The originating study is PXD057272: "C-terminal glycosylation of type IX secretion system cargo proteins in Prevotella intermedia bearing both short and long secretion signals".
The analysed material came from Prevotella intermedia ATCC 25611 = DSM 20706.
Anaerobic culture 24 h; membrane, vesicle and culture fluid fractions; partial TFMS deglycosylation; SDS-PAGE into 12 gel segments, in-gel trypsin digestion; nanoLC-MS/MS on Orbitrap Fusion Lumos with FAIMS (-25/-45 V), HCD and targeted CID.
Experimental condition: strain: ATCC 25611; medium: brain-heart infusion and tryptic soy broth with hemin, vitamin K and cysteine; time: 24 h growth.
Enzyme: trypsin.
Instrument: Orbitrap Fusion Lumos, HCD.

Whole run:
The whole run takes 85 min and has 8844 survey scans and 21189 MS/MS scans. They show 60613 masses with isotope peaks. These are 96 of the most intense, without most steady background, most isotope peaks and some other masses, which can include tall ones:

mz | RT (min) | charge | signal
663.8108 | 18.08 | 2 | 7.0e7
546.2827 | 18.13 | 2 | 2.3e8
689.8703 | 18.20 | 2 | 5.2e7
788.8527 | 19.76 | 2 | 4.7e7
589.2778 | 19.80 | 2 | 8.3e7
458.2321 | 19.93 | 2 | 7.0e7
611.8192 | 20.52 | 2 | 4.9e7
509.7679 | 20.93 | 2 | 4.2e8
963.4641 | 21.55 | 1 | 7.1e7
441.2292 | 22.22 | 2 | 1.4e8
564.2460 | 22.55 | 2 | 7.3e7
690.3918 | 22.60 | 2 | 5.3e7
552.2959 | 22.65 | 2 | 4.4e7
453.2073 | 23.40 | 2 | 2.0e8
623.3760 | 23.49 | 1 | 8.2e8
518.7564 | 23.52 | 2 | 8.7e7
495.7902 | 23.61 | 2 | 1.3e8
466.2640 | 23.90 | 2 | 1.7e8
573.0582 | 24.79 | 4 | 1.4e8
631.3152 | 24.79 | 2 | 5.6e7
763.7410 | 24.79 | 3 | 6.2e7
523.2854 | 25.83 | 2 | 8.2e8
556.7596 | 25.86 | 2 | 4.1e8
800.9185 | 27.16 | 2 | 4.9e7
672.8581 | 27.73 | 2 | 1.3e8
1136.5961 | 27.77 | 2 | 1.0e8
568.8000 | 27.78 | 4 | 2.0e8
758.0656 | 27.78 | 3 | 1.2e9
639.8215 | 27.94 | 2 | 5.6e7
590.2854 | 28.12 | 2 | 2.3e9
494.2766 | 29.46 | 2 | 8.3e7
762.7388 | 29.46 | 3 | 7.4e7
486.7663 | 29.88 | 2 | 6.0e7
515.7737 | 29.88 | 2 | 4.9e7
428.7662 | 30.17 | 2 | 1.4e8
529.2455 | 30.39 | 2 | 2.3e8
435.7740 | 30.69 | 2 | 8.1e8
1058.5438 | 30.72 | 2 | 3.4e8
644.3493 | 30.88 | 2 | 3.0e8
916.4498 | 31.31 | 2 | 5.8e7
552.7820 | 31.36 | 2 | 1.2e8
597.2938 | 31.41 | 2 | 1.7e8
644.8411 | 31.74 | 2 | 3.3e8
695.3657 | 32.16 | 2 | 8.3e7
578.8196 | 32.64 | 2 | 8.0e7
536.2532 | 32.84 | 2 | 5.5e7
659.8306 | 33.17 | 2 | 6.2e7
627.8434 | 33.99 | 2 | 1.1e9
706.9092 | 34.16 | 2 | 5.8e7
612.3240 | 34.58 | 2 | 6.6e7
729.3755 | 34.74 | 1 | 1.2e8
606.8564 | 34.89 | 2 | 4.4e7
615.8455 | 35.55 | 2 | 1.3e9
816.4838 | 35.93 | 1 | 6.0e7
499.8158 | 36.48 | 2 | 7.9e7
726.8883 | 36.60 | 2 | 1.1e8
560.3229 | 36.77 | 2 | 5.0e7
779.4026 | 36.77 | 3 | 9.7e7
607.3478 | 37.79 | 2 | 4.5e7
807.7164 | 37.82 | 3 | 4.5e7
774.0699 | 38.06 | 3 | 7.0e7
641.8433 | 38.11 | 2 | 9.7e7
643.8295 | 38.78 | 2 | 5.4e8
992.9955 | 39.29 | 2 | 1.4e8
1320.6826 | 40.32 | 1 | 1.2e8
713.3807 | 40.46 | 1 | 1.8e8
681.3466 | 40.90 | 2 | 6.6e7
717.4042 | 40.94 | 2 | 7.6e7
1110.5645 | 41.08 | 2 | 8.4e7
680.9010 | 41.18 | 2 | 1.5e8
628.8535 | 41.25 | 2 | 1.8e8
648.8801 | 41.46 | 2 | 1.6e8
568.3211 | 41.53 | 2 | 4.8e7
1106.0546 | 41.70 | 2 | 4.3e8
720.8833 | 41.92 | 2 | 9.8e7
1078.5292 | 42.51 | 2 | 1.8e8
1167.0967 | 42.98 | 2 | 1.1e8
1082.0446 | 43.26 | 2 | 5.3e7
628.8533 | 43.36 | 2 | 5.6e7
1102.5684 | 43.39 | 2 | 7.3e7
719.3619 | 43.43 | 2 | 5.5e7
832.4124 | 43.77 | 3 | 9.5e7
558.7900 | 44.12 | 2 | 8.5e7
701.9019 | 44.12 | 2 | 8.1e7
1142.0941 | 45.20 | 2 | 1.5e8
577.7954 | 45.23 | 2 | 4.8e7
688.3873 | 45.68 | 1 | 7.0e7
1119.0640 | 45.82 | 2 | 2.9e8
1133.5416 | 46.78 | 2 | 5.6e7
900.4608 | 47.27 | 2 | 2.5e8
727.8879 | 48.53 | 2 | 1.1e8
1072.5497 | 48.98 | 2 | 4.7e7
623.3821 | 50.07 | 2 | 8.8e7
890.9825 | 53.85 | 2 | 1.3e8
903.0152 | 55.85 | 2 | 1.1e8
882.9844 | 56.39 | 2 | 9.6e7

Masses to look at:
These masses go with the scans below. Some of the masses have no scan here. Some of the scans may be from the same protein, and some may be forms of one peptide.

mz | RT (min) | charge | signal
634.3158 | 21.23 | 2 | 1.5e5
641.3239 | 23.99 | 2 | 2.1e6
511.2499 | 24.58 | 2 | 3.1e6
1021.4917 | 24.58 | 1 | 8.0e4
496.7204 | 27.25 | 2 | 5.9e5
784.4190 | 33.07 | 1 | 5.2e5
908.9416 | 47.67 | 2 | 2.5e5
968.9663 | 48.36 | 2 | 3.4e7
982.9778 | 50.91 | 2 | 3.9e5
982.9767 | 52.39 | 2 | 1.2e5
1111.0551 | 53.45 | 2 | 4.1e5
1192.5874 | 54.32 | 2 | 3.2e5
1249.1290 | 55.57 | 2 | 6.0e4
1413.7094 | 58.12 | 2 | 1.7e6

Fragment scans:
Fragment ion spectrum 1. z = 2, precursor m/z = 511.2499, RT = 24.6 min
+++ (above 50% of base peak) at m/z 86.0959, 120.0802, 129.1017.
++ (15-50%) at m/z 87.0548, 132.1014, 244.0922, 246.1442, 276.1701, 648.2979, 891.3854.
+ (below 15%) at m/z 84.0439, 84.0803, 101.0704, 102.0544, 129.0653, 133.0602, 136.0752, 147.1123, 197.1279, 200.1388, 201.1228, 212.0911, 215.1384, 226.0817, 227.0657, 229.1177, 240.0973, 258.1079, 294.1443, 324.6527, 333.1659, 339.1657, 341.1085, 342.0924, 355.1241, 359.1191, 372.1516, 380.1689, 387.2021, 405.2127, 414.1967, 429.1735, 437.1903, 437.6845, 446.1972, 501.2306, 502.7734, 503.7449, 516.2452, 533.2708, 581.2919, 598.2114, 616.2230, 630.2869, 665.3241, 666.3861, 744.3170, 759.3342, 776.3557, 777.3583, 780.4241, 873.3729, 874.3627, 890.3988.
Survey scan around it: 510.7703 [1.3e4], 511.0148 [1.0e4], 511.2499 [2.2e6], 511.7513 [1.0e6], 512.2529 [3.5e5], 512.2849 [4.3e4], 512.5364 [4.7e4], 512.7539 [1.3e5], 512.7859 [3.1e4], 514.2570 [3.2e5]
Explained peaks:
ion	m/z
y1	132.10
y2	246.14
b2	276.17
b3	405.21
b4	533.27
b5	648.30
b5(2+)	324.65
b6	776.36
b7	890.40
y2-17	229.12
b3-18	387.20
b4-17	516.25
b5-18	630.29
b6-17	759.33
b6-17(2+)	380.17
b7-17	873.37
b7-17(2+)	437.19
internal EQ-18	240.10
internal QD	244.09
internal EQ	258.11
internal QDQ	372.15
internal KEQD	501.23
imm(E-18)	84.04
imm(K-17)	84.08
imm(L/I)	86.10
imm(N)	87.05
imm(Q)	101.07
imm(E)	102.05
imm(F)	120.08
Sequences that fit:
1. FKEQDQNL | secure, 99%
Protein: Uncharacterized protein (CLI71_10695, A0A246ESV2)

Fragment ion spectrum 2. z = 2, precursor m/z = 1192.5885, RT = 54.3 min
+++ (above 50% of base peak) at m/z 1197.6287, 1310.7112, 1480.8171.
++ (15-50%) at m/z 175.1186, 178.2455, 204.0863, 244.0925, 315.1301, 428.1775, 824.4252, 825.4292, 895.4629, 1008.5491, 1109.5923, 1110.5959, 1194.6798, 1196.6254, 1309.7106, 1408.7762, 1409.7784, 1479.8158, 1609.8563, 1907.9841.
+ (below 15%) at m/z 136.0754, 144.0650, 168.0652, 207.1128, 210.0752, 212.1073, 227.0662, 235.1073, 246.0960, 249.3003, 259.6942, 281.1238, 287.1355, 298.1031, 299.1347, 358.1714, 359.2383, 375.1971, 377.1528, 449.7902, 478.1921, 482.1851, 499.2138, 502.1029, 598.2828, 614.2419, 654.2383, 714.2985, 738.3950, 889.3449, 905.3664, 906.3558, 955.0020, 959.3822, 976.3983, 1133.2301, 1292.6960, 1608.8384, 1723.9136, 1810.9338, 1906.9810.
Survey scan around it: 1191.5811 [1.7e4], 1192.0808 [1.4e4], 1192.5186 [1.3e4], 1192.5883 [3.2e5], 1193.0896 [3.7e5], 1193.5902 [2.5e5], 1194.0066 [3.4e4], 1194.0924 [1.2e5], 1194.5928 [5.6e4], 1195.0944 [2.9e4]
Explained peaks:
ion	m/z
y1	175.12
y3	359.24
y7	824.43
y8	895.46
y9	1008.55
y10	1109.59
y11	1196.63
y12	1309.71
y13	1408.78
y14	1479.82
y18	1906.98
b2	235.11
b4	478.19
b8	905.37
b9	976.40
a2	207.11
internal PSN-18	281.12
internal PSN	299.13
internal AQD	315.13
internal QDPS	428.18
internal PSNEA	499.21
internal PSNEAV	598.28
imm(Y)	136.08
y7 M+1	825.43
y10 M+1	1110.60
y13 M+1	1409.78
Sequences that fit:
1. YAQDPSNEAVLSTLASTYNALR | secure, 99%
Protein: Uncharacterized protein (CLI71_10695, A0A246ESV2)

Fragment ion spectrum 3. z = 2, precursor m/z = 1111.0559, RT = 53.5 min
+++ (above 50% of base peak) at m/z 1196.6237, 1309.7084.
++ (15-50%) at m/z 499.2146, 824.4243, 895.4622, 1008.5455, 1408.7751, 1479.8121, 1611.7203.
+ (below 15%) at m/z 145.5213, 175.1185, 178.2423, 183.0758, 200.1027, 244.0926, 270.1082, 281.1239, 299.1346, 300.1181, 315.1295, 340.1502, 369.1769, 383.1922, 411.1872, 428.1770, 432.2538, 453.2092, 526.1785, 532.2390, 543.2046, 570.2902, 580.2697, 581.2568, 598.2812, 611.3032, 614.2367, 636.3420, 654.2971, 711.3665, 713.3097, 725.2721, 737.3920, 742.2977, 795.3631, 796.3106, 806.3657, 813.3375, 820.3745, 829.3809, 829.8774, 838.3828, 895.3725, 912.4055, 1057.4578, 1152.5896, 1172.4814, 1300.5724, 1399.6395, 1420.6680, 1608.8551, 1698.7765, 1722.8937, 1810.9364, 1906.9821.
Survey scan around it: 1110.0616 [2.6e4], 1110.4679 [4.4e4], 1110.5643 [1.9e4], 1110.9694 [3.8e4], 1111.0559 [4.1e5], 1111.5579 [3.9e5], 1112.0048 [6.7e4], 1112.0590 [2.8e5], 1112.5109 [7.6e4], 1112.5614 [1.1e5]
Relative to scan 2, the neutral mass is about 163.07 Da lighter. Shared peaks include that scan's y7, y8, y9, y11, y12, y13, y14 and y18. Moved by the same mass: scan 2's b4 to 315.13 (b3 here), b8 to 742.30 (b7 here), b9 to 813.34 (b8 here).
Explained peaks:
ion	m/z
y1	175.12
y5	636.34
y6	737.39
y7	824.42
y8	895.46
y9	1008.55
y11	1196.62
y12	1309.71
y13	1408.78
y14	1479.81
y15	1608.86
y16	1722.89
y18	1906.98
b2	200.10
b3	315.13
b5	499.21
b7	742.30
b8	813.34
b9	912.41
b2-17	183.08
b7-17	725.27
b8-17	796.31
b9-17	895.37
internal QD	244.09
internal PSN-18	281.12
internal PSN	299.13
internal DPS	300.12
internal QDPS	428.18
internal PSNEAV	598.28
Sequences that fit:
1. AQDPSNEAVLSTLASTYNALR | secure, 99%
Protein: Uncharacterized protein (CLI71_10695, A0A246ESV2)

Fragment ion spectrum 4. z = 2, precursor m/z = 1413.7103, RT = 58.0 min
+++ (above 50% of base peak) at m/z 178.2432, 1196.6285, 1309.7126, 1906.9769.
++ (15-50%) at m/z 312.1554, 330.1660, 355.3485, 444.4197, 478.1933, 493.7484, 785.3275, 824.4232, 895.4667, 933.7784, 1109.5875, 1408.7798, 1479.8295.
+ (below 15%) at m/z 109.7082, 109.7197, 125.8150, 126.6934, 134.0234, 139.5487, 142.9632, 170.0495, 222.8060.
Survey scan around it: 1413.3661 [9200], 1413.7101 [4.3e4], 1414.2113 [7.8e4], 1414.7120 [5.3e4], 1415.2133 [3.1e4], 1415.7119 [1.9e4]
Against scan 2, the neutral mass is about 442.24 Da heavier. Shared peaks include scan 2's y7, y8, y10, y11, y12, y13, y14 and y18.
Explained peaks:
ion	m/z
y7	824.42
y8	895.47
y10	1109.59
y11	1196.63
y12	1309.71
y13	1408.78
y14	1479.83
y18	1906.98
b3	330.17
b3-18	312.16
internal YAQD	478.19
Sequences that fit:
1. LESIYAQDPSNEAVLSTLASTYNALR | probable, 90%
Protein: Uncharacterized protein (CLI71_10695, A0A246ESV2)

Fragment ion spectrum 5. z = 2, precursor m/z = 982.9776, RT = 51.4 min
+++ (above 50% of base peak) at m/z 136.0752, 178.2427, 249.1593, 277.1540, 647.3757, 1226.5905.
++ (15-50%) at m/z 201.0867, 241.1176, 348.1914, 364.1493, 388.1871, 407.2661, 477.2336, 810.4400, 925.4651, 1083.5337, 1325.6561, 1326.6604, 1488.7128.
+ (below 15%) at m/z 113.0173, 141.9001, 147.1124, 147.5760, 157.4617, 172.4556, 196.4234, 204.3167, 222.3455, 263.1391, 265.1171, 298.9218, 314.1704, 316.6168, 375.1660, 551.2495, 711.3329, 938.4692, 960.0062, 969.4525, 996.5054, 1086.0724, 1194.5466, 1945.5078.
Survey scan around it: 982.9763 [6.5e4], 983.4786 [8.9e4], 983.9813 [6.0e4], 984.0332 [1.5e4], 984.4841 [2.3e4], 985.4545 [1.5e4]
Explained peaks:
ion	m/z
y1	147.11
y3	407.27
y5	647.38
y6	810.44
y7	925.47
y8	996.51
y9	1083.53
y10	1226.59
y11	1325.66
y12	1488.71
b2	277.15
b3	348.19
b4	477.23
b8	969.45
a2	249.16
internal AE	201.09
internal PE[+14.0157]	241.12
internal YV	263.14
internal LAE	314.17
internal AEY	364.15
internal PE[+14.0157]F	388.19
internal YPE[+14.0157]F	551.25
imm(Y)	136.08
y11 M+1	1326.66
Sequences that fit:
1. YLAEYVE[+14.0157]SADYPE[+14.0157]FIK | probable, 90%
Protein: Uncharacterized protein (CLI71_10695, A0A246ESV2)

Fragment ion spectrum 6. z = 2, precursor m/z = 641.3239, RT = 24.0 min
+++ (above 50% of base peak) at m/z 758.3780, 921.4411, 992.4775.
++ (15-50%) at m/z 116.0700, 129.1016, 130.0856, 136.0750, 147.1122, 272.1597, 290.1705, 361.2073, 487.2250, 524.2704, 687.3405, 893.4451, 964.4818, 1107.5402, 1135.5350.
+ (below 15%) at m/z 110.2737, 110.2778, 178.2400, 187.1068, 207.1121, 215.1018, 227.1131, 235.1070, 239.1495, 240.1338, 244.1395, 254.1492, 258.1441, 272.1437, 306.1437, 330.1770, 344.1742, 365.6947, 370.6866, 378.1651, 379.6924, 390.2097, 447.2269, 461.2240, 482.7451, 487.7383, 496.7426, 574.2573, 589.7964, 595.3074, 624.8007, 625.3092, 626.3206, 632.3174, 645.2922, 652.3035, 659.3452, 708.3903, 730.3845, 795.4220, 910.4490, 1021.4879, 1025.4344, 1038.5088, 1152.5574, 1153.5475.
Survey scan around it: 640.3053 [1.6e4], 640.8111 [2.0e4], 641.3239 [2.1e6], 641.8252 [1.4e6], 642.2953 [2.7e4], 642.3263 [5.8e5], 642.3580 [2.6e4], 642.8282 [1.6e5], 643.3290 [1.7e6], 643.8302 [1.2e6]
Explained peaks:
ion	m/z
y1	147.11
y2	290.17
y3	361.21
y4	524.27
y5	595.31
y6	708.39
y7	795.42
y8	910.45
y9	1038.51
b2	244.14
b4	487.23
b5	574.26
b6	687.34
b6(2+)	344.17
b7	758.38
b7(2+)	379.69
b8	921.44
b8(2+)	461.22
b9	992.48
b9(2+)	496.74
b10	1135.54
y1-18	129.10
y1-17	130.09
y2-18	272.16
y9-17	1021.49
b2-17	227.11
b7-18(2+)	370.69
b9-18(2+)	487.74
a6	659.35
a7	730.38
a8	893.45
a9	964.48
a10	1107.54
precursor-18(2+)	632.32
internal AE[+14.0157]-28	187.11
internal AY-28	207.11
internal AE[+14.0157]	215.10
internal AY	235.11
internal AYA	306.14
internal YAE[+14.0157]	378.17
imm(Y)	136.08
Sequences that fit:
1. SRQDSIAYAE[+14.0157]K | probable, 90%
Protein: Uncharacterized protein (CLI71_10695, A0A246ESV2)

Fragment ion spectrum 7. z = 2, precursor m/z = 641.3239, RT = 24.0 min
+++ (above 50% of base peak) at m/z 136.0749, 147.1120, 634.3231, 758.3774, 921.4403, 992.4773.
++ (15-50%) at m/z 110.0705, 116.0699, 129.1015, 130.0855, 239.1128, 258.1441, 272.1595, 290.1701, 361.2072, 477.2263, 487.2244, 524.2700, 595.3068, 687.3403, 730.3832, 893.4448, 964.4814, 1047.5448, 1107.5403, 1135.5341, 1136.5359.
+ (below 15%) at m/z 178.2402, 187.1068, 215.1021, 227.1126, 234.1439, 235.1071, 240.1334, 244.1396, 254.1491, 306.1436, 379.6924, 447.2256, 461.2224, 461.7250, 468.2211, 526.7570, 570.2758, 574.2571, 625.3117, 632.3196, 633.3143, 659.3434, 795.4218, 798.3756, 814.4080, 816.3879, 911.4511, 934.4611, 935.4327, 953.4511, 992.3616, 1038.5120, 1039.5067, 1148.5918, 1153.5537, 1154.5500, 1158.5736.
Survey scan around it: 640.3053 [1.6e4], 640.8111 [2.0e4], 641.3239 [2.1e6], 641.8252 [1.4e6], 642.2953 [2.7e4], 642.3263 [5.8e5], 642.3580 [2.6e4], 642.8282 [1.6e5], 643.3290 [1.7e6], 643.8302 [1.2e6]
The same precursor as scan 6 and at about the same time. Shared peaks include scan 6's b10, y1, y2, y3, y4, y5, y7 and y9.
Explained peaks:
ion	m/z
y1	147.11
y2	290.17
y3	361.21
y4	524.27
y5	595.31
y7	795.42
y9	1038.51
b2	244.14
b4	487.22
b5	574.26
b6	687.34
b7	758.38
b7(2+)	379.69
b8	921.44
b8(2+)	461.22
b9	992.48
b10	1135.53
y1-18	129.10
y1-17	130.09
y2-18	272.16
b2-17	227.11
a6	659.34
a7	730.38
a8	893.44
a9	964.48
a10	1107.54
precursor-18(2+)	632.32
internal AE[+14.0157]-28	187.11
internal AE[+14.0157]	215.10
internal AY	235.11
internal AYA	306.14
imm(Y)	136.07
b8(2+) M+1	461.73
y9 M+1	1039.51
b10 M+1	1136.54
Sequences that fit:
1. SRQDSIAYAE[+14.0157]K | probable, 90%
Protein: Uncharacterized protein (CLI71_10695, A0A246ESV2)

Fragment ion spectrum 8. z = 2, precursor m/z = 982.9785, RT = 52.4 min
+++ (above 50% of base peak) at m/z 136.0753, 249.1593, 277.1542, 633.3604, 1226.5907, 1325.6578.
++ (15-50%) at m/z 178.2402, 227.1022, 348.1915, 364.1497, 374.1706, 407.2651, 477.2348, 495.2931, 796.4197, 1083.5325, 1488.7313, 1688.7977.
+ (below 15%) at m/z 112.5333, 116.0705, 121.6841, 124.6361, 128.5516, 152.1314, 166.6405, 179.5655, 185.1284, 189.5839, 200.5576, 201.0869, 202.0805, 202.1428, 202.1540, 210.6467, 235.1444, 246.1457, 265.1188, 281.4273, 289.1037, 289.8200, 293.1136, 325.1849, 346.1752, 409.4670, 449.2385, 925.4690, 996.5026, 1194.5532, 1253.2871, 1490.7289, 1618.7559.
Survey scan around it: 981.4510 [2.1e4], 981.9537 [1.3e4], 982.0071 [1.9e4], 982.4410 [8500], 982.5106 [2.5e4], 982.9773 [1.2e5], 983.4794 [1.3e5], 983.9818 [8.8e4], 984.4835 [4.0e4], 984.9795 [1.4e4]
Explained peaks: no assignments
Sequences that fit: no confident match

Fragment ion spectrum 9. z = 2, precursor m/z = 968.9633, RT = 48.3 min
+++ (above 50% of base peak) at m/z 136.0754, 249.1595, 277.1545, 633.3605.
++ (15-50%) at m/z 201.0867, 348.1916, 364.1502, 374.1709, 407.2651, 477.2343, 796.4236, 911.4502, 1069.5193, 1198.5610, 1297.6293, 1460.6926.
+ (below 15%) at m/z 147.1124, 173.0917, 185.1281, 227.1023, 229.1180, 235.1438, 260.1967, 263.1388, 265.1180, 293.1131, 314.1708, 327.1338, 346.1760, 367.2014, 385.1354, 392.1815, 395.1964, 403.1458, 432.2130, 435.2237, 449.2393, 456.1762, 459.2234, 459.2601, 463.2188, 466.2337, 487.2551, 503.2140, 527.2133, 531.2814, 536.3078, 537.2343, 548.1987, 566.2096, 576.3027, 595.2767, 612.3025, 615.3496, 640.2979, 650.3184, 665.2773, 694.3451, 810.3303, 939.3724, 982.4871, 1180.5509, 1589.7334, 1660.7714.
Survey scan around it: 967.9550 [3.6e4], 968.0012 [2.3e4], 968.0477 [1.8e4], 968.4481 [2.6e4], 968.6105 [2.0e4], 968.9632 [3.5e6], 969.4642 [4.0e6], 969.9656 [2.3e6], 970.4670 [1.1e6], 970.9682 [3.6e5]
Relative to scan 5, this peptide measures about 28.03 Da lighter. Shared peaks include that scan's b2, b3, b4, y1 and y3. Moved by the same mass: that scan's y10 to 1198.56, y11 to 1297.63, y12 to 1460.69.
Explained peaks:
ion	m/z
y1	147.11
y2	260.20
y3	407.27
y4	536.31
y5	633.36
y6	796.42
y7	911.45
y8	982.49
y9	1069.52
y10	1198.56
y11	1297.63
y12	1460.69
y13	1589.73
y14	1660.77
b2	277.15
b3	348.19
b4	477.23
b5	640.30
y5-18	615.35
y10-18	1180.55
b4-18	459.22
a2	249.16
a4	449.24
a5	612.30
internal AE-28	173.09
internal LA	185.13
internal AE	201.09
internal PE	227.10
internal VE	229.12
internal YV-28	235.14
internal YV	263.14
internal EY-28	265.12
internal EY	293.11
internal LAE	314.17
internal AEY	364.15
internal PEF	374.17
internal EYV	392.18
internal ESAD	403.15
internal AEYV	463.22
internal PEFI	487.26
internal YPEF	537.23
imm(Y)	136.08
Sequences that fit:
1. YLAEYVESADYPEFIK | secure, 99%
Protein: Uncharacterized protein (CLI71_10695, A0A246ESV2)

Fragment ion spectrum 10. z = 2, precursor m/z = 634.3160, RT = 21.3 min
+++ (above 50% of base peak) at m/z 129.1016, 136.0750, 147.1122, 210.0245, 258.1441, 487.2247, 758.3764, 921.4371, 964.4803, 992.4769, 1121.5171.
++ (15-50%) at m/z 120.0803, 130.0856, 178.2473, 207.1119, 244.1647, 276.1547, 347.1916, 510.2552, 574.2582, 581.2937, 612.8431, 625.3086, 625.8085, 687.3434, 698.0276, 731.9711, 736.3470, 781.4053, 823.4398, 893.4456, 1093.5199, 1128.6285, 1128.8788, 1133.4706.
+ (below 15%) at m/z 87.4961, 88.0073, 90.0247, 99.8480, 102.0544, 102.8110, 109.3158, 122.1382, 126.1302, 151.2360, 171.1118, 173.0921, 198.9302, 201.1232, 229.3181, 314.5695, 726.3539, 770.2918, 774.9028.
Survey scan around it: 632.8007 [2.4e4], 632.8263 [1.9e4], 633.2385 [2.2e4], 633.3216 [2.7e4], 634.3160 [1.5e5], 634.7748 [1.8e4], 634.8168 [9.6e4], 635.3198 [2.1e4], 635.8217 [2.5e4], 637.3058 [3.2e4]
Against scan 6, the neutral mass is about 14.02 Da lighter. Shared peaks include scan 6's b4, b5, b6, b7, b8, b9 and y1. Shifted by that mass: that scan's b10 to 1121.52, y2 to 276.15, y3 to 347.19, y4 to 510.26, y5 to 581.29.
Explained peaks:
ion	m/z
y1	147.11
y2	276.15
y3	347.19
y4	510.26
y5	581.29
y7	781.41
b4	487.22
b5	574.26
b6	687.34
b7	758.38
b8	921.44
b9	992.48
b10	1121.52
y1-18	129.10
y1-17	130.09
y2-18	258.14
a8	893.45
a9	964.48
a10	1093.52
precursor-18(2+)	625.31
precursor-17(2+)	625.81
internal SI	201.12
imm(E)	102.05
imm(Y)	136.08
Sequences that fit:
1. SRQDSIAYAEK | secure, 99%
Protein: Uncharacterized protein (CLI71_10695, A0A246ESV2)

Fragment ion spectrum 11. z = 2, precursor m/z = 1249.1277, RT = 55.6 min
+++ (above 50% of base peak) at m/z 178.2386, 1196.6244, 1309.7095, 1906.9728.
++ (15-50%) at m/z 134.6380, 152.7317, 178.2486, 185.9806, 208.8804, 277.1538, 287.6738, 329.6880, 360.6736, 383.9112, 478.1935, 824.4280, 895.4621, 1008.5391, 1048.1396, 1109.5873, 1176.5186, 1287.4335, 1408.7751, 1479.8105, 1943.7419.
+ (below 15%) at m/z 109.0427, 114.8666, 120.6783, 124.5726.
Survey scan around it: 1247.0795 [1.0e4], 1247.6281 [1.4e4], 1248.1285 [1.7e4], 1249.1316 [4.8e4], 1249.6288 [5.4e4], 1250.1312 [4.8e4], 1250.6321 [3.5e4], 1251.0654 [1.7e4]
Relative to scan 2, this peptide measures about 113.08 Da heavier. The peaks in common include that scan's y8, y9, y10, y11, y12, y13, y14 and y18.
Explained peaks:
ion	m/z
y7	824.43
y8	895.46
y9	1008.54
y10	1109.59
y11	1196.62
y12	1309.71
y13	1408.78
y14	1479.81
y18	1906.97
b2	277.15
internal YAQD	478.19
Sequences that fit:
1. IYAQDPSNEAVLSTLASTYNALR | probable, 90%
Protein: Uncharacterized protein (CLI71_10695, A0A246ESV2)

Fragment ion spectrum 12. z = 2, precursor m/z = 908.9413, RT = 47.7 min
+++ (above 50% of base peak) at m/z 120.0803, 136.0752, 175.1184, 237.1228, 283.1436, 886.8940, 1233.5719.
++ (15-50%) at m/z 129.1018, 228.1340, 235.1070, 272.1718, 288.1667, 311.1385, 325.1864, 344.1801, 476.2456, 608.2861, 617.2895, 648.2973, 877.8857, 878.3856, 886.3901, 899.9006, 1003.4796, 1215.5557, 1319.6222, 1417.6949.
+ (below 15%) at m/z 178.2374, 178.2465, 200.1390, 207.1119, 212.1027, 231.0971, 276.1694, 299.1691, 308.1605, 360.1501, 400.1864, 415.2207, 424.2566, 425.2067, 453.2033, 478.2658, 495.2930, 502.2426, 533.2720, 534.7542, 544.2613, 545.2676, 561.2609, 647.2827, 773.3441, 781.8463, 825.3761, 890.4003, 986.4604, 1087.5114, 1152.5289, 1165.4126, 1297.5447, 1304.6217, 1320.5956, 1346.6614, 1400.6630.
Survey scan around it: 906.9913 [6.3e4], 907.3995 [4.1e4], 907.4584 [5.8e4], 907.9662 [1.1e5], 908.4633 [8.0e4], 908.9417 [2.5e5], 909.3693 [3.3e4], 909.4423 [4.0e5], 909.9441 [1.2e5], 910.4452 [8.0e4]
Against scan 1, the neutral mass is about 795.38 Da heavier. The peaks in common include scan 1's b2, b4, b5 and b7.
Explained peaks:
ion	m/z
y2	237.12
y3	400.19
b2	276.17
b4	533.27
b5	648.30
b7	890.40
b8	1003.48
b8(2+)	502.24
b10	1233.57
b10(2+)	617.29
b11	1346.66
b12	1417.69
b8-17	986.46
b9-17	1087.51
b9-17(2+)	544.26
b10-18	1215.56
b10-18(2+)	608.29
b12-17	1400.66
internal NL-28	200.14
internal AY-28	207.11
internal NL	228.13
internal TE	231.10
internal AY	235.11
internal YF-28	283.14
internal YF	311.14
internal LTE	344.18
internal TEIA	415.22
imm(F)	120.08
imm(Y)	136.08
Sequences that fit:
1. FKEQDQNLTEIAYFA | secure, 99%
Protein: Uncharacterized protein (CLI71_10695, A0A246ESV2)

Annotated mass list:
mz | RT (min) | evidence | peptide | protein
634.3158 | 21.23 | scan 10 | SRQDSIAYAEK | Uncharacterized protein (A0A246ESV2)
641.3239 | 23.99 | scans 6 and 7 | SRQDSIAYAE[+14.0157]K | Uncharacterized protein (A0A246ESV2)
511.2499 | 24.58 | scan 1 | FKEQDQNL | Uncharacterized protein (A0A246ESV2)
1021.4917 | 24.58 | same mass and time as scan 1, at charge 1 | FKEQDQNL | Uncharacterized protein (A0A246ESV2)
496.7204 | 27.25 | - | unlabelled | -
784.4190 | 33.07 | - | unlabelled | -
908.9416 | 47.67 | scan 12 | FKEQDQNLTEIAYFA | Uncharacterized protein (A0A246ESV2)
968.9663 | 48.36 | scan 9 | YLAEYVESADYPEFIK | Uncharacterized protein (A0A246ESV2)
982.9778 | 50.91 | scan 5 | YLAEYVE[+14.0157]SADYPE[+14.0157]FIK | Uncharacterized protein (A0A246ESV2)
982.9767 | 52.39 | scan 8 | unlabelled | -
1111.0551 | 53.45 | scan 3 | AQDPSNEAVLSTLASTYNALR | Uncharacterized protein (A0A246ESV2)
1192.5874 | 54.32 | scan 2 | YAQDPSNEAVLSTLASTYNALR | Uncharacterized protein (A0A246ESV2)
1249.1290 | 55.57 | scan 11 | IYAQDPSNEAVLSTLASTYNALR | Uncharacterized protein (A0A246ESV2)
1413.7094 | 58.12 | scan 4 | LESIYAQDPSNEAVLSTLASTYNALR | Uncharacterized protein (A0A246ESV2)

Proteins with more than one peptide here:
- Scans 1, 2, 3, 4, 5, 6, 7, 9, 10, 11 and 12: 8 peptides of Uncharacterized protein (CLI71_10695, A0A246ESV2). These scans cover residues 161-191 and 235-271 of its 417 residues.